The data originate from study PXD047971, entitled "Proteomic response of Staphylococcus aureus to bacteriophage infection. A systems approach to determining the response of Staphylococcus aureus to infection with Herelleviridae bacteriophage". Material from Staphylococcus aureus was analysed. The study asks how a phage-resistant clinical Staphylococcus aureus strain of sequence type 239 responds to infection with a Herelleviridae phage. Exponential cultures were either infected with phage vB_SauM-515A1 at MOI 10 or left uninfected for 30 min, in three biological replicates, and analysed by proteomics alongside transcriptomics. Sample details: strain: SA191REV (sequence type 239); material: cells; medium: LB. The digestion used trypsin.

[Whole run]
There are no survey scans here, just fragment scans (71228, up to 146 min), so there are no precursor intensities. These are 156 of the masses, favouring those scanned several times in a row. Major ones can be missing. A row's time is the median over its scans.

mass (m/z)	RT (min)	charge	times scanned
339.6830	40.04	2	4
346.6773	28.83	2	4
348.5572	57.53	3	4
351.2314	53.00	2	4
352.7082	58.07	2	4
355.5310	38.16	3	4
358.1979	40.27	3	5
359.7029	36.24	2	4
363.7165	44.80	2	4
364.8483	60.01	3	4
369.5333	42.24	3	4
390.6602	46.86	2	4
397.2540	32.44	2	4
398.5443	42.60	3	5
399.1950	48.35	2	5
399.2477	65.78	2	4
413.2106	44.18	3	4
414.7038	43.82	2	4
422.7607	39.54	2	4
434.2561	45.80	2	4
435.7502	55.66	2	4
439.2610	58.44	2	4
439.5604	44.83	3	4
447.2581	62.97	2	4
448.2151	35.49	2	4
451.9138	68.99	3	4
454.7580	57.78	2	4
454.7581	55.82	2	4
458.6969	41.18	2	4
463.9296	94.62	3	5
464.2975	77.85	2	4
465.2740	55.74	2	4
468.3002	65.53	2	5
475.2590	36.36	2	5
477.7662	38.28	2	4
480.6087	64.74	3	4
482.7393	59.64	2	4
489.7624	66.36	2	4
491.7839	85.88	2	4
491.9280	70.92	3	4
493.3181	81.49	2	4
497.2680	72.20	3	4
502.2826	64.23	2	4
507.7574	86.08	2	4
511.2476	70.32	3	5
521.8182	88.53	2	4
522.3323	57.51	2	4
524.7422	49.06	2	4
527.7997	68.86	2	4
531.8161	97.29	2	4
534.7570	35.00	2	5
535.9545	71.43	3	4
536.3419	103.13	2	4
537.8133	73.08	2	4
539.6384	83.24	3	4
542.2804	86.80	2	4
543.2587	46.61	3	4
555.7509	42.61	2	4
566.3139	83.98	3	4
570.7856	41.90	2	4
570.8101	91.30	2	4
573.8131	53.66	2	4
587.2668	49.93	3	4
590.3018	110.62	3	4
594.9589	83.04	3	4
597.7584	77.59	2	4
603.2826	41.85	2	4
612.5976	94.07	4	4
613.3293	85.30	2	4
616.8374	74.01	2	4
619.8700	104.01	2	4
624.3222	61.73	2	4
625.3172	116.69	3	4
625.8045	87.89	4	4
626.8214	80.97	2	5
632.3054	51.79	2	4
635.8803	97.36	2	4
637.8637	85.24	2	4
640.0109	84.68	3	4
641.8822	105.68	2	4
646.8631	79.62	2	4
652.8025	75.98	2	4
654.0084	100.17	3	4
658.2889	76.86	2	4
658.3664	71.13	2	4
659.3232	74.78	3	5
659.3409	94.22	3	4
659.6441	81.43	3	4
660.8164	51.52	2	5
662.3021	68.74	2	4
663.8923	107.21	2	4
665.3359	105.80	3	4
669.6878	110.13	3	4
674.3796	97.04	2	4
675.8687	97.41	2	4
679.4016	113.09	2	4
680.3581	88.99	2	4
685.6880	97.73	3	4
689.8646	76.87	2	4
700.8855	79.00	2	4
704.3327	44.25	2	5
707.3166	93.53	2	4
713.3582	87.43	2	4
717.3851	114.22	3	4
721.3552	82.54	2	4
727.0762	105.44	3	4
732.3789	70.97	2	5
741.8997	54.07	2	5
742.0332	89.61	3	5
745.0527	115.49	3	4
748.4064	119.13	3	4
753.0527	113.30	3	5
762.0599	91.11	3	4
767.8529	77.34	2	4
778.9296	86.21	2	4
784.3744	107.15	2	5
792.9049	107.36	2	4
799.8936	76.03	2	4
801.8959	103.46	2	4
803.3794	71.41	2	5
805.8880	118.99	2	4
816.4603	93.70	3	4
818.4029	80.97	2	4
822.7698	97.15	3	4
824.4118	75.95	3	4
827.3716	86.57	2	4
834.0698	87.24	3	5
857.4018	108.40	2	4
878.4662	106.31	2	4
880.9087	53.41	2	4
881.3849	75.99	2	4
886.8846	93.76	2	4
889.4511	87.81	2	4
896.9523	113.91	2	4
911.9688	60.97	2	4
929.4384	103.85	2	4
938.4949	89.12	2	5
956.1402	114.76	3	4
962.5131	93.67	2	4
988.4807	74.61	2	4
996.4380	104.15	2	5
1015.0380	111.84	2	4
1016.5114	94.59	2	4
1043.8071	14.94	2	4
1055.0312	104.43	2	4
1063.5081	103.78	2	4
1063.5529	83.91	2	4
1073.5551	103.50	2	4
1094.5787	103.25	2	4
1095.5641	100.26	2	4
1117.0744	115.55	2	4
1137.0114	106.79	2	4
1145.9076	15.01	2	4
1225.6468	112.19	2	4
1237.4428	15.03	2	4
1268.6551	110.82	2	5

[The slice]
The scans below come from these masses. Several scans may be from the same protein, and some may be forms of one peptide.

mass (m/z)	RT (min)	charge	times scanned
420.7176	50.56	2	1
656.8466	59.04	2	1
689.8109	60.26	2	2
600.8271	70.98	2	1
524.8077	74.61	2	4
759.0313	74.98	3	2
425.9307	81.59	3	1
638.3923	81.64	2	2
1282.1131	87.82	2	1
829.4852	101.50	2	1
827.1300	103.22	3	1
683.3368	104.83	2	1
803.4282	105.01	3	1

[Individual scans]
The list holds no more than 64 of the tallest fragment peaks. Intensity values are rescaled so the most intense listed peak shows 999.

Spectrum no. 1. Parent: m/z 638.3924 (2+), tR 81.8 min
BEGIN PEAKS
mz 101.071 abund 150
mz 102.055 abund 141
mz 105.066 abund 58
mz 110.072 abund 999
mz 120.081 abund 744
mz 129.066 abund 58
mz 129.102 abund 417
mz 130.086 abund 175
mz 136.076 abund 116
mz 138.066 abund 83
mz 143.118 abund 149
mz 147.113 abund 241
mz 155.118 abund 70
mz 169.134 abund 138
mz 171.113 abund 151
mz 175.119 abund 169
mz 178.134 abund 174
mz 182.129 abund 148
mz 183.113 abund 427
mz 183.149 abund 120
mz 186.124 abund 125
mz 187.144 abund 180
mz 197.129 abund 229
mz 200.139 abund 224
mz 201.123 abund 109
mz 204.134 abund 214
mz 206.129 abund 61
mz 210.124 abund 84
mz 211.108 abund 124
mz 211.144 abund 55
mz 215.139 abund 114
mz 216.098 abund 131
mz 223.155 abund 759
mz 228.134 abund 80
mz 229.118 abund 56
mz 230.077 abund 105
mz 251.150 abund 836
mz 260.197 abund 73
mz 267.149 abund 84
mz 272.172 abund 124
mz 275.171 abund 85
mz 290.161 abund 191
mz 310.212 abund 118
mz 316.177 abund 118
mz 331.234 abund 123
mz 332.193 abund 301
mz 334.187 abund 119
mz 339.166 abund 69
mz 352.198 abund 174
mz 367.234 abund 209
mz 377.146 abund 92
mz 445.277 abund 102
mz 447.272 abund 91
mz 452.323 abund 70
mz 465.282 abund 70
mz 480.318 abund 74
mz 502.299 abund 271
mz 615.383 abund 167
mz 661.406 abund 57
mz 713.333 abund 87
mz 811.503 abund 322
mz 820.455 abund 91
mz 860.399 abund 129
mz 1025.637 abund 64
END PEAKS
Top candidate: HLTIPVIGIGAGK - 0.99
Protein: 3-methyl-2-oxobutanoate hydroxymethyltransferase (panB, P65656)
Peak identities:
BEGIN PEAKS
mz 101.071 abund 150 = internal GA-CO
mz 102.055 abund 141 = unknown
mz 105.066 abund 58 = unknown
mz 110.072 abund 999 = immonium H
mz 120.081 abund 744 = unknown
mz 129.066 abund 58 = internal GA
mz 129.102 abund 417 = y1-H2O
mz 130.086 abund 175 = y1-NH3
mz 136.076 abund 116 = unknown
mz 138.066 abund 83 = unknown
mz 143.118 abund 149 = internal IG-CO
mz 147.113 abund 241 = y1
mz 155.118 abund 70 = unknown
mz 169.134 abund 138 = internal PV-CO
mz 171.113 abund 151 = internal IG
mz 175.119 abund 169 = unknown
mz 178.134 abund 174 = unknown
mz 182.129 abund 148 = unknown
mz 183.113 abund 427 = unknown
mz 183.149 abund 120 = internal IP-CO
mz 186.124 abund 125 = y2-H2O
mz 187.144 abund 180 = internal LT-CO
mz 197.129 abund 229 = internal PV
mz 200.139 abund 224 = unknown
mz 201.123 abund 109 = unknown
mz 204.134 abund 214 = y2
mz 206.129 abund 61 = unknown
mz 210.124 abund 84 = unknown
mz 211.108 abund 124 = unknown
mz 211.144 abund 55 = internal IP
mz 215.139 abund 114 = internal LT
mz 216.098 abund 131 = unknown
mz 223.155 abund 759 = a2
mz 228.134 abund 80 = internal GIG
mz 229.118 abund 56 = unknown
mz 230.077 abund 105 = unknown
mz 251.150 abund 836 = b2
mz 260.197 abund 73 = unknown
mz 267.149 abund 84 = unknown
mz 272.172 abund 124 = unknown
mz 275.171 abund 85 = y3
mz 290.161 abund 191 = unknown
mz 310.212 abund 118 = internal IPV
mz 316.177 abund 118 = unknown
mz 331.234 abund 123 = unknown
mz 332.193 abund 301 = y4
mz 334.187 abund 119 = b3-H2O
mz 339.166 abund 69 = unknown
mz 352.198 abund 174 = b3
mz 367.234 abund 209 = internal PVIG
mz 377.146 abund 92 = unknown
mz 445.277 abund 102 = y5
mz 447.272 abund 91 = b4-H2O
mz 452.323 abund 70 = unknown
mz 465.282 abund 70 = b4
mz 480.318 abund 74 = internal PVIGI
mz 502.299 abund 271 = y6
mz 615.383 abund 167 = y7
mz 661.406 abund 57 = b6
mz 713.333 abund 87 = unknown
mz 811.503 abund 322 = y9
mz 820.455 abund 91 = unknown
mz 860.399 abund 129 = unknown
mz 1025.637 abund 64 = y11
END PEAKS

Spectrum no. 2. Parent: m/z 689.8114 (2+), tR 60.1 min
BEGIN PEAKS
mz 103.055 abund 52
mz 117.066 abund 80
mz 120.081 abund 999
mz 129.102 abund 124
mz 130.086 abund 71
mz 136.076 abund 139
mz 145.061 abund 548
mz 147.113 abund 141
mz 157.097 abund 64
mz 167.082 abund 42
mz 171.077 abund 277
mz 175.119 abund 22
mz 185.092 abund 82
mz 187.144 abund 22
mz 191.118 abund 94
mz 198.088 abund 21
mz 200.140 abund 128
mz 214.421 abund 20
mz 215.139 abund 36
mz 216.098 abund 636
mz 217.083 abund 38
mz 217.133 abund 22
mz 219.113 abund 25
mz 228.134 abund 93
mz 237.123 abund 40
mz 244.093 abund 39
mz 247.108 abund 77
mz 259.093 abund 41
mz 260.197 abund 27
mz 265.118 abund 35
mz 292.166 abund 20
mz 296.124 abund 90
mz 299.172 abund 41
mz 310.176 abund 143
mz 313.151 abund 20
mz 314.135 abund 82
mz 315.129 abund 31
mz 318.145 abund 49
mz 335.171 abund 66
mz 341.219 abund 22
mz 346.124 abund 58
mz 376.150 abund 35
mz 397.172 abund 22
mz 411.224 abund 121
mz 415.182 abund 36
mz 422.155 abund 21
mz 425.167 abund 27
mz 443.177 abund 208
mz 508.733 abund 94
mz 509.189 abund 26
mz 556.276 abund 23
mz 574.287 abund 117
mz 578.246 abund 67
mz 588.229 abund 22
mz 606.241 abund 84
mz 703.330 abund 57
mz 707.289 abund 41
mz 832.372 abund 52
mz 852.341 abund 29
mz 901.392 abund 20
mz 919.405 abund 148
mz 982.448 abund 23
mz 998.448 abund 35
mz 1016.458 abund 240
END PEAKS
Top candidate: SGAFPSEEYTYK - 0.99
Protein: 3-methyl-2-oxobutanoate hydroxymethyltransferase (panB, P65656)
Peak identities:
BEGIN PEAKS
mz 103.055 abund 52 = unknown
mz 117.066 abund 80 = a2
mz 120.081 abund 999 = immonium F
mz 129.102 abund 124 = y1-H2O
mz 130.086 abund 71 = y1-NH3
mz 136.076 abund 139 = immonium Y
mz 145.061 abund 548 = b2
mz 147.113 abund 141 = y1
mz 157.097 abund 64 = internal PS-CO
mz 167.082 abund 42 = internal PS-H2O
mz 171.077 abund 277 = unknown
mz 175.119 abund 22 = unknown
mz 185.092 abund 82 = internal PS
mz 187.144 abund 22 = unknown
mz 191.118 abund 94 = internal AF-CO
mz 198.088 abund 21 = b3-H2O
mz 200.140 abund 128 = unknown
mz 214.421 abund 20 = unknown
mz 215.139 abund 36 = unknown
mz 216.098 abund 636 = b3
mz 217.083 abund 38 = internal SE
mz 217.133 abund 22 = unknown
mz 219.113 abund 25 = internal AF
mz 228.134 abund 93 = unknown
mz 237.123 abund 40 = internal YT-CO
mz 244.093 abund 39 = unknown
mz 247.108 abund 77 = internal YT-H2O
mz 259.093 abund 41 = internal EE
mz 260.197 abund 27 = unknown
mz 265.118 abund 35 = internal YT
mz 292.166 abund 20 = y2-H2O
mz 296.124 abund 90 = internal PSE-H2O
mz 299.172 abund 41 = unknown
mz 310.176 abund 143 = y2
mz 313.151 abund 20 = unknown
mz 314.135 abund 82 = internal PSE
mz 315.129 abund 31 = unknown
mz 318.145 abund 49 = unknown
mz 335.171 abund 66 = unknown
mz 341.219 abund 22 = unknown
mz 346.124 abund 58 = internal SEE
mz 376.150 abund 35 = unknown
mz 397.172 abund 22 = unknown
mz 411.224 abund 121 = y3
mz 415.182 abund 36 = unknown
mz 422.155 abund 21 = internal EEY
mz 425.167 abund 27 = unknown
mz 443.177 abund 208 = internal PSEE
mz 508.733 abund 94 = y8++
mz 509.189 abund 26 = internal SEEY
mz 556.276 abund 23 = y4-H2O
mz 574.287 abund 117 = y4
mz 578.246 abund 67 = unknown
mz 588.229 abund 22 = unknown
mz 606.241 abund 84 = internal PSEEY
mz 703.330 abund 57 = y5
mz 707.289 abund 41 = internal PSEEYT
mz 832.372 abund 52 = y6
mz 852.341 abund 29 = unknown
mz 901.392 abund 20 = y7-H2O
mz 919.405 abund 148 = y7
mz 982.448 abund 23 = unknown
mz 998.448 abund 35 = y8-H2O
mz 1016.458 abund 240 = y8
END PEAKS

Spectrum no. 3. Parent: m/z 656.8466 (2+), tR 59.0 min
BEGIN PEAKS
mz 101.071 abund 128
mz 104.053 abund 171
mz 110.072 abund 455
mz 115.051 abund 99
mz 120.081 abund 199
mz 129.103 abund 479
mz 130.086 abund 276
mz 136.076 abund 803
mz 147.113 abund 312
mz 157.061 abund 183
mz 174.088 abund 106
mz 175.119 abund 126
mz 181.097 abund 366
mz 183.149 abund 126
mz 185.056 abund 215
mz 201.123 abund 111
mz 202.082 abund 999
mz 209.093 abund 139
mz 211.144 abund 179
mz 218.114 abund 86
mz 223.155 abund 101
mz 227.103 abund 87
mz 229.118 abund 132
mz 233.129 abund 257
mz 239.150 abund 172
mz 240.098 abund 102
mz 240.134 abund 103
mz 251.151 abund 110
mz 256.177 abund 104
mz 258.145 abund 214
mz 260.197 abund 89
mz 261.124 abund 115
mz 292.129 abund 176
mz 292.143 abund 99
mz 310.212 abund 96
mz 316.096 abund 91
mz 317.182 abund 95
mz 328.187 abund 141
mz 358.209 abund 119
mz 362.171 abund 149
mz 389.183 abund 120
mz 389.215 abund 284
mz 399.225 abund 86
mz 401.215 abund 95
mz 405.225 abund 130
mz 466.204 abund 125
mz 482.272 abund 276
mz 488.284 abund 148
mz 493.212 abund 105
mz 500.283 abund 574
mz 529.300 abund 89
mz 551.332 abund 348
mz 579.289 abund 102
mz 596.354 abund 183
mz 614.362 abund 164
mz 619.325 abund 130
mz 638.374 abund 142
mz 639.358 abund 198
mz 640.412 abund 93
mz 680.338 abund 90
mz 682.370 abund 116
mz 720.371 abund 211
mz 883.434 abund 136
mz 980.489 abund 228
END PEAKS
Top candidate: AEGAHITPFIEK - 0.90
Protein: 3-methyl-2-oxobutanoate hydroxymethyltransferase (panB, P65656)
Peak identities:
BEGIN PEAKS
mz 101.071 abund 128 = unknown
mz 104.053 abund 171 = unknown
mz 110.072 abund 455 = immonium H
mz 115.051 abund 99 = unknown
mz 120.081 abund 199 = immonium F
mz 129.103 abund 479 = y1-H2O
mz 130.086 abund 276 = y1-NH3
mz 136.076 abund 803 = unknown
mz 147.113 abund 312 = y1
mz 157.061 abund 183 = unknown
mz 174.088 abund 106 = unknown
mz 175.119 abund 126 = unknown
mz 181.097 abund 366 = unknown
mz 183.149 abund 126 = unknown
mz 185.056 abund 215 = unknown
mz 201.123 abund 111 = unknown
mz 202.082 abund 999 = unknown
mz 209.093 abund 139 = unknown
mz 211.144 abund 179 = unknown
mz 218.114 abund 86 = unknown
mz 223.155 abund 101 = unknown
mz 227.103 abund 87 = unknown
mz 229.118 abund 132 = unknown
mz 233.129 abund 257 = unknown
mz 239.150 abund 172 = unknown
mz 240.098 abund 102 = b3-H2O
mz 240.134 abund 103 = unknown
mz 251.151 abund 110 = unknown
mz 256.177 abund 104 = unknown
mz 258.145 abund 214 = y2-H2O
mz 260.197 abund 89 = unknown
mz 261.124 abund 115 = unknown
mz 292.129 abund 176 = unknown
mz 292.143 abund 99 = unknown
mz 310.212 abund 96 = unknown
mz 316.096 abund 91 = unknown
mz 317.182 abund 95 = unknown
mz 328.187 abund 141 = unknown
mz 358.209 abund 119 = unknown
mz 362.171 abund 149 = unknown
mz 389.183 abund 120 = unknown
mz 389.215 abund 284 = unknown
mz 399.225 abund 86 = unknown
mz 401.215 abund 95 = unknown
mz 405.225 abund 130 = unknown
mz 466.204 abund 125 = b5
mz 482.272 abund 276 = unknown
mz 488.284 abund 148 = unknown
mz 493.212 abund 105 = unknown
mz 500.283 abund 574 = unknown
mz 529.300 abund 89 = unknown
mz 551.332 abund 348 = unknown
mz 579.289 abund 102 = b6
mz 596.354 abund 183 = unknown
mz 614.362 abund 164 = unknown
mz 619.325 abund 130 = unknown
mz 638.374 abund 142 = unknown
mz 639.358 abund 198 = unknown
mz 640.412 abund 93 = unknown
mz 680.338 abund 90 = b7
mz 682.370 abund 116 = unknown
mz 720.371 abund 211 = unknown
mz 883.434 abund 136 = unknown
mz 980.489 abund 228 = unknown
END PEAKS

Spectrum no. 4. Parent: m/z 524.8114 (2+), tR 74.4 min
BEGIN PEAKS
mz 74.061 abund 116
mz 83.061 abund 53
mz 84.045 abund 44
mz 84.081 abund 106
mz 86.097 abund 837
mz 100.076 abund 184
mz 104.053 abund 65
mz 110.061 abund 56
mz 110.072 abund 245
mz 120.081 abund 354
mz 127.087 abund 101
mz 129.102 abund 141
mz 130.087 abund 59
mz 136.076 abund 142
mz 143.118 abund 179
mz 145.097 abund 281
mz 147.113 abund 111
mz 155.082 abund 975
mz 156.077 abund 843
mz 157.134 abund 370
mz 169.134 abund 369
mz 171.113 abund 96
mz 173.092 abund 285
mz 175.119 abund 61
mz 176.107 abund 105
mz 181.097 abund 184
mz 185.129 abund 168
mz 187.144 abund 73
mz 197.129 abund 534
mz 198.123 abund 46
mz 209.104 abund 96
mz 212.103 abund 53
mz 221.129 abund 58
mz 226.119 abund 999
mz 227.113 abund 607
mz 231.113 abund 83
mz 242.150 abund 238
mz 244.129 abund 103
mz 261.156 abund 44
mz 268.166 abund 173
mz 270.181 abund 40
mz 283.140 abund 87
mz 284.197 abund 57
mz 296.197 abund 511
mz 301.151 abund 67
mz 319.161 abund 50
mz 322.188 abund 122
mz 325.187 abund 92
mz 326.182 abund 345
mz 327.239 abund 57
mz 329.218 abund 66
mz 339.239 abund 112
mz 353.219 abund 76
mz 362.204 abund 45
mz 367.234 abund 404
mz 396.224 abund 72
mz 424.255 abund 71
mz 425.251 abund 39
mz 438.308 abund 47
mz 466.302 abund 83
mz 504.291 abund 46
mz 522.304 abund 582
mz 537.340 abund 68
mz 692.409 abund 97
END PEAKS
Top candidate: ATAIGIPVVAH - 0.99
Protein: 3-methyl-2-oxobutanoate hydroxymethyltransferase (panB, P65656)
Peak identities:
BEGIN PEAKS
mz 74.061 abund 116 = immonium T
mz 83.061 abund 53 = unknown
mz 84.045 abund 44 = unknown
mz 84.081 abund 106 = unknown
mz 86.097 abund 837 = immonium L/I
mz 100.076 abund 184 = unknown
mz 104.053 abund 65 = unknown
mz 110.061 abund 56 = unknown
mz 110.072 abund 245 = immonium H
mz 120.081 abund 354 = unknown
mz 127.087 abund 101 = unknown
mz 129.102 abund 141 = unknown
mz 130.087 abund 59 = unknown
mz 136.076 abund 142 = unknown
mz 143.118 abund 179 = internal IG-CO
mz 145.097 abund 281 = a2
mz 147.113 abund 111 = unknown
mz 155.082 abund 975 = b2-H2O
mz 156.077 abund 843 = y1
mz 157.134 abund 370 = internal AI-CO
mz 169.134 abund 369 = internal PV-CO
mz 171.113 abund 96 = internal IG
mz 173.092 abund 285 = b2
mz 175.119 abund 61 = unknown
mz 176.107 abund 105 = unknown
mz 181.097 abund 184 = unknown
mz 185.129 abund 168 = internal AI
mz 187.144 abund 73 = unknown
mz 197.129 abund 534 = internal PV
mz 198.123 abund 46 = unknown
mz 209.104 abund 96 = y2-H2O
mz 212.103 abund 53 = unknown
mz 221.129 abund 58 = unknown
mz 226.119 abund 999 = b3-H2O
mz 227.113 abund 607 = y2
mz 231.113 abund 83 = unknown
mz 242.150 abund 238 = internal AIG
mz 244.129 abund 103 = b3
mz 261.156 abund 44 = unknown
mz 268.166 abund 173 = internal GIP
mz 270.181 abund 40 = internal VVA
mz 283.140 abund 87 = unknown
mz 284.197 abund 57 = internal IGI
mz 296.197 abund 511 = internal PVV
mz 301.151 abund 67 = unknown
mz 319.161 abund 50 = unknown
mz 322.188 abund 122 = unknown
mz 325.187 abund 92 = unknown
mz 326.182 abund 345 = y3
mz 327.239 abund 57 = unknown
mz 329.218 abund 66 = unknown
mz 339.239 abund 112 = unknown
mz 353.219 abund 76 = unknown
mz 362.204 abund 45 = unknown
mz 367.234 abund 404 = internal GIPV
mz 396.224 abund 72 = b5-H2O
mz 424.255 abund 71 = unknown
mz 425.251 abund 39 = y4
mz 438.308 abund 47 = unknown
mz 466.302 abund 83 = unknown
mz 504.291 abund 46 = unknown
mz 522.304 abund 582 = y5
mz 537.340 abund 68 = unknown
mz 692.409 abund 97 = y7
END PEAKS

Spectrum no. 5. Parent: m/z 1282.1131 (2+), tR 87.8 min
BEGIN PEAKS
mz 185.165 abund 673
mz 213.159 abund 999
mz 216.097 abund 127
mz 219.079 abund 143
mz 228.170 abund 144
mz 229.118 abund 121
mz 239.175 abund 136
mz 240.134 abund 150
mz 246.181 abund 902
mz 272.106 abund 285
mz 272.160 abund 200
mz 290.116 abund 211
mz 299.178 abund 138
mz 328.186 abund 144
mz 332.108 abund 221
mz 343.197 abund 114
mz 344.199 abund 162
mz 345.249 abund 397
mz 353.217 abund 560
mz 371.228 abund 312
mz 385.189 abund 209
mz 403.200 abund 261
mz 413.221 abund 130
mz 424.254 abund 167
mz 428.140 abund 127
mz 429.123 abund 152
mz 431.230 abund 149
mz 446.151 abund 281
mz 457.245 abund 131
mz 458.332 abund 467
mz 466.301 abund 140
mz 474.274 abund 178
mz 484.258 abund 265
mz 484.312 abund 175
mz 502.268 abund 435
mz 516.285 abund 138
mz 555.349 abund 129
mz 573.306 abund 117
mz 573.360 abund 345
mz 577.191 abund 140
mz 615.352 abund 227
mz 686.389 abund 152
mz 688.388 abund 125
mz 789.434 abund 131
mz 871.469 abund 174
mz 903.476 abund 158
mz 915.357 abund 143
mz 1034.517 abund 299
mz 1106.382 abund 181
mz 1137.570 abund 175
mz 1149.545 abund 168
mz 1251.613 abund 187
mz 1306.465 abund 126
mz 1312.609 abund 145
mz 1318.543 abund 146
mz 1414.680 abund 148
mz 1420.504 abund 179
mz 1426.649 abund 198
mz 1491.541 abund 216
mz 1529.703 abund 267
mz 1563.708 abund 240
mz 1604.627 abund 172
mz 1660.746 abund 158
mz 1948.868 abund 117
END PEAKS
Top candidate: not identified

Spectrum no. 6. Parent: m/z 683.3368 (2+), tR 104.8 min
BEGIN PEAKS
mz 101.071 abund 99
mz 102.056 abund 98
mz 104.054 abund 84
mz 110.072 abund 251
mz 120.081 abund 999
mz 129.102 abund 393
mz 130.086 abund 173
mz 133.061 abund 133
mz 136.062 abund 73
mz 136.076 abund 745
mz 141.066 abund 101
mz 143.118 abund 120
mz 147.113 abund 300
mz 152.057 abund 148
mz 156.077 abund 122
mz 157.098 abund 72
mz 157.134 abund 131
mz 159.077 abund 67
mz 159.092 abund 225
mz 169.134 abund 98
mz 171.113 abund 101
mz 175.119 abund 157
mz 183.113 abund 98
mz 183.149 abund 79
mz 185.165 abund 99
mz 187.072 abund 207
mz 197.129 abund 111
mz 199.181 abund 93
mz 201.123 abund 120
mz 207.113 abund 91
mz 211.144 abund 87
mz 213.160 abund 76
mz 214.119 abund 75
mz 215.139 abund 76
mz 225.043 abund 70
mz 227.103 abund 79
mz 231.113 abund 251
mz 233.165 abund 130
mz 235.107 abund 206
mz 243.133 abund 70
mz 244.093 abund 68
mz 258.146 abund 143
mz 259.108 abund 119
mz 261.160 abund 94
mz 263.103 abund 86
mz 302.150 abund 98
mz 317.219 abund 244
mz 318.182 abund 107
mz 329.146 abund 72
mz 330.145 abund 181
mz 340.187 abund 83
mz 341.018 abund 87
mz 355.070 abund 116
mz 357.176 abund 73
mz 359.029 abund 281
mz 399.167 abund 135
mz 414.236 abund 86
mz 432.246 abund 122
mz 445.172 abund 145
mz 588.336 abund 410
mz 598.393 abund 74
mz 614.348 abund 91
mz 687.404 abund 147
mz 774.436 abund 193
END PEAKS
Top candidate: [-17.0265]-QFADFSVGVDGLK - 0.99
Protein: 3-methyl-2-oxobutanoate hydroxymethyltransferase (panB, P65656)
Peak identities:
BEGIN PEAKS
mz 101.071 abund 99 = immonium Q
mz 102.056 abund 98 = unknown
mz 104.054 abund 84 = unknown
mz 110.072 abund 251 = unknown
mz 120.081 abund 999 = immonium F
mz 129.102 abund 393 = y1-H2O
mz 130.086 abund 173 = y1-NH3
mz 133.061 abund 133 = unknown
mz 136.062 abund 73 = unknown
mz 136.076 abund 745 = unknown
mz 141.066 abund 101 = unknown
mz 143.118 abund 120 = unknown
mz 147.113 abund 300 = y1
mz 152.057 abund 148 = unknown
mz 156.077 abund 122 = unknown
mz 157.098 abund 72 = unknown
mz 157.134 abund 131 = unknown
mz 159.077 abund 67 = unknown
mz 159.092 abund 225 = unknown
mz 169.134 abund 98 = unknown
mz 171.113 abund 101 = unknown
mz 175.119 abund 157 = unknown
mz 183.113 abund 98 = unknown
mz 183.149 abund 79 = unknown
mz 185.165 abund 99 = unknown
mz 187.072 abund 207 = unknown
mz 197.129 abund 111 = unknown
mz 199.181 abund 93 = unknown
mz 201.123 abund 120 = unknown
mz 207.113 abund 91 = unknown
mz 211.144 abund 87 = unknown
mz 213.160 abund 76 = unknown
mz 214.119 abund 75 = unknown
mz 215.139 abund 76 = unknown
mz 225.043 abund 70 = unknown
mz 227.103 abund 79 = unknown
mz 231.113 abund 251 = a2
mz 233.165 abund 130 = unknown
mz 235.107 abund 206 = unknown
mz 243.133 abund 70 = unknown
mz 244.093 abund 68 = unknown
mz 258.146 abund 143 = unknown
mz 259.108 abund 119 = b2
mz 261.160 abund 94 = unknown
mz 263.103 abund 86 = unknown
mz 302.150 abund 98 = a3
mz 317.219 abund 244 = y3
mz 318.182 abund 107 = unknown
mz 329.146 abund 72 = internal GVDG
mz 330.145 abund 181 = b3
mz 340.187 abund 83 = unknown
mz 341.018 abund 87 = unknown
mz 355.070 abund 116 = unknown
mz 357.176 abund 73 = unknown
mz 359.029 abund 281 = unknown
mz 399.167 abund 135 = unknown
mz 414.236 abund 86 = y4-H2O
mz 432.246 abund 122 = y4
mz 445.172 abund 145 = b4
mz 588.336 abund 410 = y6
mz 598.393 abund 74 = unknown
mz 614.348 abund 91 = unknown
mz 687.404 abund 147 = y7
mz 774.436 abund 193 = y8
END PEAKS

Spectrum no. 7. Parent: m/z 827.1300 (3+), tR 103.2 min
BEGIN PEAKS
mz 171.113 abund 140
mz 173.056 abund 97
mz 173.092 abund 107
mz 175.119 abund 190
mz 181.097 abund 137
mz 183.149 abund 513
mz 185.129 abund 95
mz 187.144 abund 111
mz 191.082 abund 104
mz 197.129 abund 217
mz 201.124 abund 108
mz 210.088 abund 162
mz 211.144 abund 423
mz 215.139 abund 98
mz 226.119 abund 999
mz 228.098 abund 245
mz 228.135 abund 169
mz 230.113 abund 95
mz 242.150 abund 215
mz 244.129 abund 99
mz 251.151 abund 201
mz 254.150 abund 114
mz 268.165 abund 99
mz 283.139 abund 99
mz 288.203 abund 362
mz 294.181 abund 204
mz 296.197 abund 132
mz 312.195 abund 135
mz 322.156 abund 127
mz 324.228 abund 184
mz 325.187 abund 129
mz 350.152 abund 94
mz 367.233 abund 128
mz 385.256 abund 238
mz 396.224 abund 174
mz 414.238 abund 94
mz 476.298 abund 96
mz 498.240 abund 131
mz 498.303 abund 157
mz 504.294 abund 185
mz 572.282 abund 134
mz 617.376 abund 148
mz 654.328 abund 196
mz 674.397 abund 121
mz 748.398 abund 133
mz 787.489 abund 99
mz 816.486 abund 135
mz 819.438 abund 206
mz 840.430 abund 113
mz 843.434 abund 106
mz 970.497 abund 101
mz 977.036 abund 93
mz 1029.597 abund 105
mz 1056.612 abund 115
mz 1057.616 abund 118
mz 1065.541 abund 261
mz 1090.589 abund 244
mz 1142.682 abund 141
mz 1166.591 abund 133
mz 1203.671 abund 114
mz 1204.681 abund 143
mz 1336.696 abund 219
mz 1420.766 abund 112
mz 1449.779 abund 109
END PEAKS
Top candidate: ATAIGIPVVAHLGLTPQSVGVMGYK - 0.99
Protein: 3-methyl-2-oxobutanoate hydroxymethyltransferase (panB, P65656)
Peak identities:
BEGIN PEAKS
mz 171.113 abund 140 = unknown
mz 173.056 abund 97 = unknown
mz 173.092 abund 107 = b2
mz 175.119 abund 190 = unknown
mz 181.097 abund 137 = unknown
mz 183.149 abund 513 = unknown
mz 185.129 abund 95 = unknown
mz 187.144 abund 111 = unknown
mz 191.082 abund 104 = unknown
mz 197.129 abund 217 = unknown
mz 201.124 abund 108 = unknown
mz 210.088 abund 162 = unknown
mz 211.144 abund 423 = unknown
mz 215.139 abund 98 = unknown
mz 226.119 abund 999 = b3-H2O
mz 228.098 abund 245 = unknown
mz 228.135 abund 169 = unknown
mz 230.113 abund 95 = unknown
mz 242.150 abund 215 = internal AIG
mz 244.129 abund 99 = b3
mz 251.151 abund 201 = unknown
mz 254.150 abund 114 = unknown
mz 268.165 abund 99 = internal GIP
mz 283.139 abund 99 = unknown
mz 288.203 abund 362 = unknown
mz 294.181 abund 204 = internal LTP-H2O
mz 296.197 abund 132 = internal PVV
mz 312.195 abund 135 = internal LTP
mz 322.156 abund 127 = unknown
mz 324.228 abund 184 = unknown
mz 325.187 abund 129 = unknown
mz 350.152 abund 94 = unknown
mz 367.233 abund 128 = internal GIPV
mz 385.256 abund 238 = unknown
mz 396.224 abund 174 = b5-H2O
mz 414.238 abund 94 = b5
mz 476.298 abund 96 = unknown
mz 498.240 abund 131 = y4
mz 498.303 abund 157 = unknown
mz 504.294 abund 185 = internal PVVAH
mz 572.282 abund 134 = unknown
mz 617.376 abund 148 = internal PVVAHL
mz 654.328 abund 196 = y6
mz 674.397 abund 121 = unknown
mz 748.398 abund 133 = unknown
mz 787.489 abund 99 = unknown
mz 816.486 abund 135 = unknown
mz 819.438 abund 206 = unknown
mz 840.430 abund 113 = y8
mz 843.434 abund 106 = unknown
mz 970.497 abund 101 = unknown
mz 977.036 abund 93 = y19++
mz 1029.597 abund 105 = unknown
mz 1056.612 abund 115 = unknown
mz 1057.616 abund 118 = unknown
mz 1065.541 abund 261 = y10
mz 1090.589 abund 244 = unknown
mz 1142.682 abund 141 = unknown
mz 1166.591 abund 133 = y11
mz 1203.671 abund 114 = unknown
mz 1204.681 abund 143 = y24++
mz 1336.696 abund 219 = y13
mz 1420.766 abund 112 = unknown
mz 1449.779 abund 109 = y14
END PEAKS
Likely also present: DGTPIILLNDHYTLGSYPQIGTIASYHLTK, 4+, precursor 826.18. Ions: b2 173.056, y4 498.303, y6 748.398, y7 819.438, y10 1090.589, y11 1203.671

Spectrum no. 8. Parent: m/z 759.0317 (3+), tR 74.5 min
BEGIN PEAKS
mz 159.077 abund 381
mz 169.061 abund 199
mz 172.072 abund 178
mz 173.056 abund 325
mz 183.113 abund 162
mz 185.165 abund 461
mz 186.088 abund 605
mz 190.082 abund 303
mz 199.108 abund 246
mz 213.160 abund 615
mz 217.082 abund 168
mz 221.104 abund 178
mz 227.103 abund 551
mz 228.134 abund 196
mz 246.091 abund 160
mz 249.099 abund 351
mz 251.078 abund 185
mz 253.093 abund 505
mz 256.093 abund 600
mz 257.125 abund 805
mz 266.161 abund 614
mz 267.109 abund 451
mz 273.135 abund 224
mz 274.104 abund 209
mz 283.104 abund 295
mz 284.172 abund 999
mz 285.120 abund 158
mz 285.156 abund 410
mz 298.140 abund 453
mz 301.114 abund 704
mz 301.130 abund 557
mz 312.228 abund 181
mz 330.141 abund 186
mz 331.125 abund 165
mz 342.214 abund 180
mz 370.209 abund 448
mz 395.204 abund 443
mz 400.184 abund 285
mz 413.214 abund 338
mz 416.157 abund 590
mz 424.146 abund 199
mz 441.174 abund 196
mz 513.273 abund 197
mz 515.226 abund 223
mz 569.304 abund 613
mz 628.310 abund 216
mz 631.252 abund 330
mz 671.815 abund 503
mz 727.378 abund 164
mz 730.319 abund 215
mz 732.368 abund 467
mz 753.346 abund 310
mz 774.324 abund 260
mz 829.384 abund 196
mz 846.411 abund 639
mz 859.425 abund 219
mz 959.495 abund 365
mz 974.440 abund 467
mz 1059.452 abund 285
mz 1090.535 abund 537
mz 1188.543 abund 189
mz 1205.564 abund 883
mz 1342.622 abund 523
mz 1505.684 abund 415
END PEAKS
Top candidate: GTDGQVLVYHDMLNYGVEHK - 0.99
Protein: 3-methyl-2-oxobutanoate hydroxymethyltransferase (panB, P65656)
Peak identities:
BEGIN PEAKS
mz 159.077 abund 381 = b2
mz 169.061 abund 199 = unknown
mz 172.072 abund 178 = unknown
mz 173.056 abund 325 = internal DG
mz 183.113 abund 162 = unknown
mz 185.165 abund 461 = internal VL-CO
mz 186.088 abund 605 = internal GQ
mz 190.082 abund 303 = unknown
mz 199.108 abund 246 = unknown
mz 213.160 abund 615 = internal VL
mz 217.082 abund 168 = internal TD
mz 221.104 abund 178 = unknown
mz 227.103 abund 551 = unknown
mz 228.134 abund 196 = internal QV
mz 246.091 abund 160 = unknown
mz 249.099 abund 351 = internal EH-H2O
mz 251.078 abund 185 = unknown
mz 253.093 abund 505 = internal HD
mz 256.093 abund 600 = b3-H2O
mz 257.125 abund 805 = unknown
mz 266.161 abund 614 = y2-H2O
mz 267.109 abund 451 = internal EH
mz 273.135 abund 224 = internal YH-CO
mz 274.104 abund 209 = b3
mz 283.104 abund 295 = unknown
mz 284.172 abund 999 = y2
mz 285.120 abund 158 = unknown
mz 285.156 abund 410 = y5++
mz 298.140 abund 453 = unknown
mz 301.114 abund 704 = internal DGQ
mz 301.130 abund 557 = internal YH
mz 312.228 abund 181 = internal VLV
mz 330.141 abund 186 = unknown
mz 331.125 abund 165 = b4
mz 342.214 abund 180 = unknown
mz 370.209 abund 448 = unknown
mz 395.204 abund 443 = y3-H2O
mz 400.184 abund 285 = internal DGQV
mz 413.214 abund 338 = y3
mz 416.157 abund 590 = internal YHD
mz 424.146 abund 199 = unknown
mz 441.174 abund 196 = b5-H2O
mz 513.273 abund 197 = unknown
mz 515.226 abund 223 = internal VYHD
mz 569.304 abund 613 = y5
mz 628.310 abund 216 = unknown
mz 631.252 abund 330 = unknown
mz 671.815 abund 503 = y11++
mz 727.378 abund 164 = unknown
mz 730.319 abund 215 = unknown
mz 732.368 abund 467 = y6
mz 753.346 abund 310 = y12++
mz 774.324 abund 260 = unknown
mz 829.384 abund 196 = y7-NH3
mz 846.411 abund 639 = y7
mz 859.425 abund 219 = y14++
mz 959.495 abund 365 = y8
mz 974.440 abund 467 = unknown
mz 1059.452 abund 285 = unknown
mz 1090.535 abund 537 = y9
mz 1188.543 abund 189 = y10-NH3
mz 1205.564 abund 883 = y10
mz 1342.622 abund 523 = y11
mz 1505.684 abund 415 = y12
END PEAKS

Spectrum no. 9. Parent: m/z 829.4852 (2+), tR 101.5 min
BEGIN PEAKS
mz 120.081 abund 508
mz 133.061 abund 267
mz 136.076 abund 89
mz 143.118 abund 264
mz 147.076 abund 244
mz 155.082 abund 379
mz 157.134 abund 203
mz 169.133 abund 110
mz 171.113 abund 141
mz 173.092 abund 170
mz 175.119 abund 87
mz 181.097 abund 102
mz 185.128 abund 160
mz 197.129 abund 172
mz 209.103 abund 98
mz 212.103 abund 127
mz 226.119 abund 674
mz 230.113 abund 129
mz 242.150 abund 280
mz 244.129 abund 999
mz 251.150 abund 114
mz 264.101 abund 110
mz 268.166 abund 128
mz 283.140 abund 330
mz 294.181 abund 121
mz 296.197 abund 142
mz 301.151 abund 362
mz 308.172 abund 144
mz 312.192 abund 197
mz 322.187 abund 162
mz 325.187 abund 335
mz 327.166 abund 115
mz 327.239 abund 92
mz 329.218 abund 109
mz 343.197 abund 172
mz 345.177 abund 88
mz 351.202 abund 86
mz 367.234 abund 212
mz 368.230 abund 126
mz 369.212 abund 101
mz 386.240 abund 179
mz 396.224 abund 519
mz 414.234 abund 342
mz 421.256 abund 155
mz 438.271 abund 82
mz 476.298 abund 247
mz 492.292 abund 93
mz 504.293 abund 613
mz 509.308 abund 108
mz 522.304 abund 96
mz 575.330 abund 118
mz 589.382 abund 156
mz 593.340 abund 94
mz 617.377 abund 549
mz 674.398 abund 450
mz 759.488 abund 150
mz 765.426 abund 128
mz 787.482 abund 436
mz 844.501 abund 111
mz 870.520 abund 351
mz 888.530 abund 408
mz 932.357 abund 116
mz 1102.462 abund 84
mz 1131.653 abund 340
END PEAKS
Compared with scan 4, this peptide measures about 609.35 Da heavier. Recurring here: that scan's b2 and b3. Shifted by that mass: scan 4's y1 to 765.426 (y7 here), y5 to 1131.653 (y11 here).
Top candidate: ATAIGIPVVAHLGLTPQ - 0.65 or ATAGIIPVVAHLGLTPQ - 0.10
These differ by one swap of neighbours.
Protein: 3-methyl-2-oxobutanoate hydroxymethyltransferase (panB, P65656), if the peptide is right
Peak identities (top candidate):
BEGIN PEAKS
mz 120.081 abund 508 = unknown
mz 133.061 abund 267 = unknown
mz 136.076 abund 89 = unknown
mz 143.118 abund 264 = unknown
mz 147.076 abund 244 = y1
mz 155.082 abund 379 = b2-H2O
mz 157.134 abund 203 = unknown
mz 169.133 abund 110 = unknown
mz 171.113 abund 141 = unknown
mz 173.092 abund 170 = b2
mz 175.119 abund 87 = unknown
mz 181.097 abund 102 = unknown
mz 185.128 abund 160 = unknown
mz 197.129 abund 172 = unknown
mz 209.103 abund 98 = unknown
mz 212.103 abund 127 = unknown
mz 226.119 abund 674 = b3-H2O
mz 230.113 abund 129 = unknown
mz 242.150 abund 280 = internal AIG
mz 244.129 abund 999 = b3
mz 251.150 abund 114 = unknown
mz 264.101 abund 110 = unknown
mz 268.166 abund 128 = internal GIP
mz 283.140 abund 330 = unknown
mz 294.181 abund 121 = internal LTP-H2O
mz 296.197 abund 142 = internal PVV
mz 301.151 abund 362 = unknown
mz 308.172 abund 144 = internal VAH
mz 312.192 abund 197 = internal LTP
mz 322.187 abund 162 = internal AHL
mz 325.187 abund 335 = unknown
mz 327.166 abund 115 = y3-H2O
mz 327.239 abund 92 = unknown
mz 329.218 abund 109 = unknown
mz 343.197 abund 172 = internal TAIG
mz 345.177 abund 88 = y3
mz 351.202 abund 86 = unknown
mz 367.234 abund 212 = internal GIPV
mz 368.230 abund 126 = unknown
mz 369.212 abund 101 = internal GLTP
mz 386.240 abund 179 = a5
mz 396.224 abund 519 = b5-H2O
mz 414.234 abund 342 = b5
mz 421.256 abund 155 = internal VAHL
mz 438.271 abund 82 = unknown
mz 476.298 abund 247 = unknown
mz 492.292 abund 93 = unknown
mz 504.293 abund 613 = internal PVVAH
mz 509.308 abund 108 = b6-H2O
mz 522.304 abund 96 = unknown
mz 575.330 abund 118 = unknown
mz 589.382 abund 156 = unknown
mz 593.340 abund 94 = unknown
mz 617.377 abund 549 = internal PVVAHL
mz 674.398 abund 450 = unknown
mz 759.488 abund 150 = unknown
mz 765.426 abund 128 = y7
mz 787.482 abund 436 = unknown
mz 844.501 abund 111 = unknown
mz 870.520 abund 351 = unknown
mz 888.530 abund 408 = unknown
mz 932.357 abund 116 = unknown
mz 1102.462 abund 84 = unknown
mz 1131.653 abund 340 = y11
END PEAKS

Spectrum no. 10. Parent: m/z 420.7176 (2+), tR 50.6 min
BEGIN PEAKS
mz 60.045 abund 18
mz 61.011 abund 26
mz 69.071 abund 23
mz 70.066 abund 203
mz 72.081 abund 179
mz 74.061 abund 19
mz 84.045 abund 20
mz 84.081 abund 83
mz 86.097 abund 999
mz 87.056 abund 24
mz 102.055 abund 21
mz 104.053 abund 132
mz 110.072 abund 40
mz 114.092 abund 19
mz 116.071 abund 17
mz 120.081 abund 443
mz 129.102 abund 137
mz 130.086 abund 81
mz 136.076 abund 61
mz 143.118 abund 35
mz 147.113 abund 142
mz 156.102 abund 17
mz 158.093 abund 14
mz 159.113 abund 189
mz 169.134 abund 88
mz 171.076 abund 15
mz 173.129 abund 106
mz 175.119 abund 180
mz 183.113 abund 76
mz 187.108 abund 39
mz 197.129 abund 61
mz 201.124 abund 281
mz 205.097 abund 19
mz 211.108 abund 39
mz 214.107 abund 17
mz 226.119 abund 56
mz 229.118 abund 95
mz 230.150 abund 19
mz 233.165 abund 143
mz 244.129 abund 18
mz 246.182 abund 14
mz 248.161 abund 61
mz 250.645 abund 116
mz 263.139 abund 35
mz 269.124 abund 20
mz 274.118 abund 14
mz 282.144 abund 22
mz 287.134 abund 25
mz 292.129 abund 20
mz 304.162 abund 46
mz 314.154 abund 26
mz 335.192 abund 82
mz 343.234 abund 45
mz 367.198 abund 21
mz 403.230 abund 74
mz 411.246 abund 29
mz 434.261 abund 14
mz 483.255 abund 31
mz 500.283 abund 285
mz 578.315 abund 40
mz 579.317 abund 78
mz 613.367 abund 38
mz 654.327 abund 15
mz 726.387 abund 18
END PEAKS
Top candidate: not identified

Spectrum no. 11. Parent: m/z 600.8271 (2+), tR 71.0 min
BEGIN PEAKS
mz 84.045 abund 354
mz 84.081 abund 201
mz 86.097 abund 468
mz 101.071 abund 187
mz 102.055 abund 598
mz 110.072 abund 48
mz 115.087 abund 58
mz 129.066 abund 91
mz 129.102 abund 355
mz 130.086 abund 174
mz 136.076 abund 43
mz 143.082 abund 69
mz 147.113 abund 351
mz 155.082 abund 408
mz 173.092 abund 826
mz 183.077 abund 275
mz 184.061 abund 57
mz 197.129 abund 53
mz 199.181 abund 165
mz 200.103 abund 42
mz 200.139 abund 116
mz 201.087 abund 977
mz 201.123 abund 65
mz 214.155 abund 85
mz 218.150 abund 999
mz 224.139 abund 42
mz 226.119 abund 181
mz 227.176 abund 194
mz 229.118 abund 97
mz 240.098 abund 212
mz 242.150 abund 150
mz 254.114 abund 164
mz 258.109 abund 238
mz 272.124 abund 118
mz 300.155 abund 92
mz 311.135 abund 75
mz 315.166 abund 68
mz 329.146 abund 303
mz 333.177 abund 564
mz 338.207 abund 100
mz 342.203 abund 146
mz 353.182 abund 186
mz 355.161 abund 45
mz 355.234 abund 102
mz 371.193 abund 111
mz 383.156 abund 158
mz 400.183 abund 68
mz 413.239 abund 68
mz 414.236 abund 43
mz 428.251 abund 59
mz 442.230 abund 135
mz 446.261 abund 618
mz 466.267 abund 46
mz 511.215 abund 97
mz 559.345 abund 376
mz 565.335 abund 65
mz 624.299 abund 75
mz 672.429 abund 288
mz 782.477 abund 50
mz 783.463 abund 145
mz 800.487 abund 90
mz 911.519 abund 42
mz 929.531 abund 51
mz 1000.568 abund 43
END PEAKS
Top candidate: EAAEQLILDAK - 0.99
Protein: 3-methyl-2-oxobutanoate hydroxymethyltransferase (panB, P65656)
Peak identities:
BEGIN PEAKS
mz 84.045 abund 354 = immonium E-H2O
mz 84.081 abund 201 = immonium K-NH3
mz 86.097 abund 468 = immonium L/I
mz 101.071 abund 187 = immonium Q
mz 102.055 abund 598 = a1
mz 110.072 abund 48 = unknown
mz 115.087 abund 58 = internal AA-CO
mz 129.066 abund 91 = unknown
mz 129.102 abund 355 = y1-H2O
mz 130.086 abund 174 = y1-NH3
mz 136.076 abund 43 = unknown
mz 143.082 abund 69 = internal AA
mz 147.113 abund 351 = y1
mz 155.082 abund 408 = unknown
mz 173.092 abund 826 = a2
mz 183.077 abund 275 = b2-H2O
mz 184.061 abund 57 = unknown
mz 197.129 abund 53 = unknown
mz 199.181 abund 165 = internal LI-CO
mz 200.103 abund 42 = unknown
mz 200.139 abund 116 = y2-H2O
mz 201.087 abund 977 = b2
mz 201.123 abund 65 = y2-NH3
mz 214.155 abund 85 = internal QL-CO
mz 218.150 abund 999 = y2
mz 224.139 abund 42 = unknown
mz 226.119 abund 181 = unknown
mz 227.176 abund 194 = internal LI
mz 229.118 abund 97 = internal LD
mz 240.098 abund 212 = internal EQ-H2O
mz 242.150 abund 150 = internal QL
mz 254.114 abund 164 = b3-H2O
mz 258.109 abund 238 = internal EQ
mz 272.124 abund 118 = b3
mz 300.155 abund 92 = internal LDA
mz 311.135 abund 75 = internal AEQ-H2O
mz 315.166 abund 68 = y3-H2O
mz 329.146 abund 303 = internal AEQ
mz 333.177 abund 564 = y3
mz 338.207 abund 100 = unknown
mz 342.203 abund 146 = internal ILD
mz 353.182 abund 186 = internal EQL-H2O
mz 355.161 abund 45 = unknown
mz 355.234 abund 102 = internal QLI
mz 371.193 abund 111 = internal EQL
mz 383.156 abund 158 = b4-H2O
mz 400.183 abund 68 = internal AAEQ
mz 413.239 abund 68 = internal ILDA
mz 414.236 abund 43 = unknown
mz 428.251 abund 59 = y4-H2O
mz 442.230 abund 135 = internal AEQL
mz 446.261 abund 618 = y4
mz 466.267 abund 46 = unknown
mz 511.215 abund 97 = b5-H2O
mz 559.345 abund 376 = y5
mz 565.335 abund 65 = unknown
mz 624.299 abund 75 = b6-H2O
mz 672.429 abund 288 = y6
mz 782.477 abund 50 = y7-H2O
mz 783.463 abund 145 = y7-NH3
mz 800.487 abund 90 = y7
mz 911.519 abund 42 = y8-H2O
mz 929.531 abund 51 = y8
mz 1000.568 abund 43 = y9
END PEAKS

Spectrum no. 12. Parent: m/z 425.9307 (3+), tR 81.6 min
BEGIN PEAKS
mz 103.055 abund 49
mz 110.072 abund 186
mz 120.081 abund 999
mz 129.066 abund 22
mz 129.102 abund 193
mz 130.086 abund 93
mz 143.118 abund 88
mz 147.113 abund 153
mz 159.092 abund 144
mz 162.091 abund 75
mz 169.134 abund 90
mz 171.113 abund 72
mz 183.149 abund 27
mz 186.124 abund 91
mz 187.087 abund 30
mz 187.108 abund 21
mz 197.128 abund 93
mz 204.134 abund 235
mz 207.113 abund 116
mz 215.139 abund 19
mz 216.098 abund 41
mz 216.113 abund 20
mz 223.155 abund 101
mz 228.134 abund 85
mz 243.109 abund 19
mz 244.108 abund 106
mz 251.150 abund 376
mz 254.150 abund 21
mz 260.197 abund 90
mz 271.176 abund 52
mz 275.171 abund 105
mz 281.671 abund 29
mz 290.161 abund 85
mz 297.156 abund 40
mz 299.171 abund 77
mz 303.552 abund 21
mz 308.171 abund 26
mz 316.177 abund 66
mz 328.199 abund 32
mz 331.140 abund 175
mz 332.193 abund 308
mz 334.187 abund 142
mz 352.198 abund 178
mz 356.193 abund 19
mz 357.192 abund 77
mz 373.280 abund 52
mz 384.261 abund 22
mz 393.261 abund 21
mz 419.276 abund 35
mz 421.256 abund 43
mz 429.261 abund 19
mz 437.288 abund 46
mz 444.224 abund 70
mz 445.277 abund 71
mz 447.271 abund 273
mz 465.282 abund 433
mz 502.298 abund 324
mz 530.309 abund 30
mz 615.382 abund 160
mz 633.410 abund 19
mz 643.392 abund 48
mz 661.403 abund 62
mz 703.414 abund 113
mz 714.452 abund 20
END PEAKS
Same neutral mass as scan 1, at another charge and at about the same time. Recurring here: that scan's b6, y1, y2, y3, y4, y5, y6 and y7.
Top candidate: HLTIPVIGIGAGK - 0.99
Protein: 3-methyl-2-oxobutanoate hydroxymethyltransferase (panB, P65656)
Peak identities:
BEGIN PEAKS
mz 103.055 abund 49 = unknown
mz 110.072 abund 186 = immonium H
mz 120.081 abund 999 = unknown
mz 129.066 abund 22 = internal GA
mz 129.102 abund 193 = y1-H2O
mz 130.086 abund 93 = y1-NH3
mz 143.118 abund 88 = internal IG-CO
mz 147.113 abund 153 = y1
mz 159.092 abund 144 = unknown
mz 162.091 abund 75 = unknown
mz 169.134 abund 90 = internal PV-CO
mz 171.113 abund 72 = internal IG
mz 183.149 abund 27 = unknown
mz 186.124 abund 91 = y2-H2O
mz 187.087 abund 30 = unknown
mz 187.108 abund 21 = y2-NH3
mz 197.128 abund 93 = internal PV
mz 204.134 abund 235 = y2
mz 207.113 abund 116 = unknown
mz 215.139 abund 19 = internal LT
mz 216.098 abund 41 = unknown
mz 216.113 abund 20 = unknown
mz 223.155 abund 101 = a2
mz 228.134 abund 85 = internal GIG
mz 243.109 abund 19 = unknown
mz 244.108 abund 106 = unknown
mz 251.150 abund 376 = b2
mz 254.150 abund 21 = unknown
mz 260.197 abund 90 = unknown
mz 271.176 abund 52 = unknown
mz 275.171 abund 105 = y3
mz 281.671 abund 29 = b5++
mz 290.161 abund 85 = unknown
mz 297.156 abund 40 = unknown
mz 299.171 abund 77 = internal GIGA
mz 303.552 abund 21 = unknown
mz 308.171 abund 26 = unknown
mz 316.177 abund 66 = unknown
mz 328.199 abund 32 = unknown
mz 331.140 abund 175 = unknown
mz 332.193 abund 308 = y4
mz 334.187 abund 142 = b3-H2O
mz 352.198 abund 178 = b3
mz 356.193 abund 19 = unknown
mz 357.192 abund 77 = unknown
mz 373.280 abund 52 = unknown
mz 384.261 abund 22 = unknown
mz 393.261 abund 21 = unknown
mz 419.276 abund 35 = unknown
mz 421.256 abund 43 = unknown
mz 429.261 abund 19 = unknown
mz 437.288 abund 46 = a4
mz 444.224 abund 70 = unknown
mz 445.277 abund 71 = y5
mz 447.271 abund 273 = b4-H2O
mz 465.282 abund 433 = b4
mz 502.298 abund 324 = y6
mz 530.309 abund 30 = unknown
mz 615.382 abund 160 = y7
mz 633.410 abund 19 = a6
mz 643.392 abund 48 = b6-H2O
mz 661.403 abund 62 = b6
mz 703.414 abund 113 = unknown
mz 714.452 abund 20 = y8
END PEAKS

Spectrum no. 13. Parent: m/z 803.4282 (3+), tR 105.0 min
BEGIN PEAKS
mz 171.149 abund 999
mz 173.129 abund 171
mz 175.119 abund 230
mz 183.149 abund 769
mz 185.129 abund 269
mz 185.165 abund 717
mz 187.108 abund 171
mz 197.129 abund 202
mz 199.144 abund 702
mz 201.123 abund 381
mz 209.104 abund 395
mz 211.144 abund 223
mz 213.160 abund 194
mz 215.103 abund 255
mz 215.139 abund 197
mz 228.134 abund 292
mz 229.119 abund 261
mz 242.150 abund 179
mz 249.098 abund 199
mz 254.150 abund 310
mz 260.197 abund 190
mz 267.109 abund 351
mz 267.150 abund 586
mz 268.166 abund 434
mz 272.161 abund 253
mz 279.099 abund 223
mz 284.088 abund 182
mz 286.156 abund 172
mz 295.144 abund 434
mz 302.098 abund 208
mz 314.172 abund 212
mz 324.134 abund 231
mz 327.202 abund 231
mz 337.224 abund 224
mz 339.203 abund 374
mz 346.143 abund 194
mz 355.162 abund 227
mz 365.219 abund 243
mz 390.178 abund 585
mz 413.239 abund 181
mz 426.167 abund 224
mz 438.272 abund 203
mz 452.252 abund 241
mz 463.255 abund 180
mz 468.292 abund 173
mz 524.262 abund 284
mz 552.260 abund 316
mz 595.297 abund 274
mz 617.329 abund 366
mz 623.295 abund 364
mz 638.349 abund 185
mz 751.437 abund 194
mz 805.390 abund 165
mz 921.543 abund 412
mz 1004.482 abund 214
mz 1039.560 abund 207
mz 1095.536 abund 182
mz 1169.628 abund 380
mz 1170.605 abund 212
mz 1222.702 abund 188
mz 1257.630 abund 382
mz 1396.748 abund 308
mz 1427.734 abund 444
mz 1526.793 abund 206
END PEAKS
Top candidate: VVVDMPIGAVGISMTQDLNHALK - 0.90
Protein: 3-methyl-2-oxobutanoate hydroxymethyltransferase (panB, P65656)
Peak identities:
BEGIN PEAKS
mz 171.149 abund 999 = a2
mz 173.129 abund 171 = unknown
mz 175.119 abund 230 = unknown
mz 183.149 abund 769 = unknown
mz 185.129 abund 269 = unknown
mz 185.165 abund 717 = unknown
mz 187.108 abund 171 = unknown
mz 197.129 abund 202 = unknown
mz 199.144 abund 702 = b2
mz 201.123 abund 381 = unknown
mz 209.104 abund 395 = unknown
mz 211.144 abund 223 = unknown
mz 213.160 abund 194 = unknown
mz 215.103 abund 255 = unknown
mz 215.139 abund 197 = unknown
mz 228.134 abund 292 = unknown
mz 229.119 abund 261 = unknown
mz 242.150 abund 179 = unknown
mz 249.098 abund 199 = unknown
mz 254.150 abund 310 = unknown
mz 260.197 abund 190 = y2
mz 267.109 abund 351 = unknown
mz 267.150 abund 586 = unknown
mz 268.166 abund 434 = unknown
mz 272.161 abund 253 = unknown
mz 279.099 abund 223 = unknown
mz 284.088 abund 182 = unknown
mz 286.156 abund 172 = unknown
mz 295.144 abund 434 = unknown
mz 302.098 abund 208 = unknown
mz 314.172 abund 212 = unknown
mz 324.134 abund 231 = unknown
mz 327.202 abund 231 = unknown
mz 337.224 abund 224 = unknown
mz 339.203 abund 374 = unknown
mz 346.143 abund 194 = unknown
mz 355.162 abund 227 = unknown
mz 365.219 abund 243 = unknown
mz 390.178 abund 585 = unknown
mz 413.239 abund 181 = b4
mz 426.167 abund 224 = unknown
mz 438.272 abund 203 = unknown
mz 452.252 abund 241 = unknown
mz 463.255 abund 180 = unknown
mz 468.292 abund 173 = y4
mz 524.262 abund 284 = unknown
mz 552.260 abund 316 = unknown
mz 595.297 abund 274 = unknown
mz 617.329 abund 366 = unknown
mz 623.295 abund 364 = unknown
mz 638.349 abund 185 = unknown
mz 751.437 abund 194 = unknown
mz 805.390 abund 165 = unknown
mz 921.543 abund 412 = unknown
mz 1004.482 abund 214 = unknown
mz 1039.560 abund 207 = y9
mz 1095.536 abund 182 = unknown
mz 1169.628 abund 380 = unknown
mz 1170.605 abund 212 = y10
mz 1222.702 abund 188 = unknown
mz 1257.630 abund 382 = y11
mz 1396.748 abund 308 = unknown
mz 1427.734 abund 444 = y13
mz 1526.793 abund 206 = y14
END PEAKS

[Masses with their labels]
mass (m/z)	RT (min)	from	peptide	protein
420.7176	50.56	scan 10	no label	-
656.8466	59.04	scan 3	AEGAHITPFIEK	panB
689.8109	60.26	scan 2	SGAFPSEEYTYK	panB
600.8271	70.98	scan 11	EAAEQLILDAK	panB
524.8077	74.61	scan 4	ATAIGIPVVAH	panB
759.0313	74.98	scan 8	GTDGQVLVYHDMLNYGVEHK	panB
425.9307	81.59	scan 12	HLTIPVIGIGAGK	panB
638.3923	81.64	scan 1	HLTIPVIGIGAGK	panB
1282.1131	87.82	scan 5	no label	-
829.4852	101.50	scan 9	ATAIGIPVVAHLGLTPQ (uncertain)	panB, if the peptide is right
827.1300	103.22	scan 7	ATAIGIPVVAHLGLTPQSVGVMGYK	panB
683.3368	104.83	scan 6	[-17.0265]-QFADFSVGVDGLK	panB
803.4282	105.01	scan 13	VVVDMPIGAVGISMTQDLNHALK	panB

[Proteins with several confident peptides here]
- Scans 1, 2, 3, 4, 6, 7, 8, 11, 12 and 13: 9 peptides of 3-methyl-2-oxobutanoate hydroxymethyltransferase (panB, P65656). These scans cover residues 79-101, 113-149, 156-166, 192-224, 230-242 and 250-261 of its 272 residues. Scan 9 may belong here too.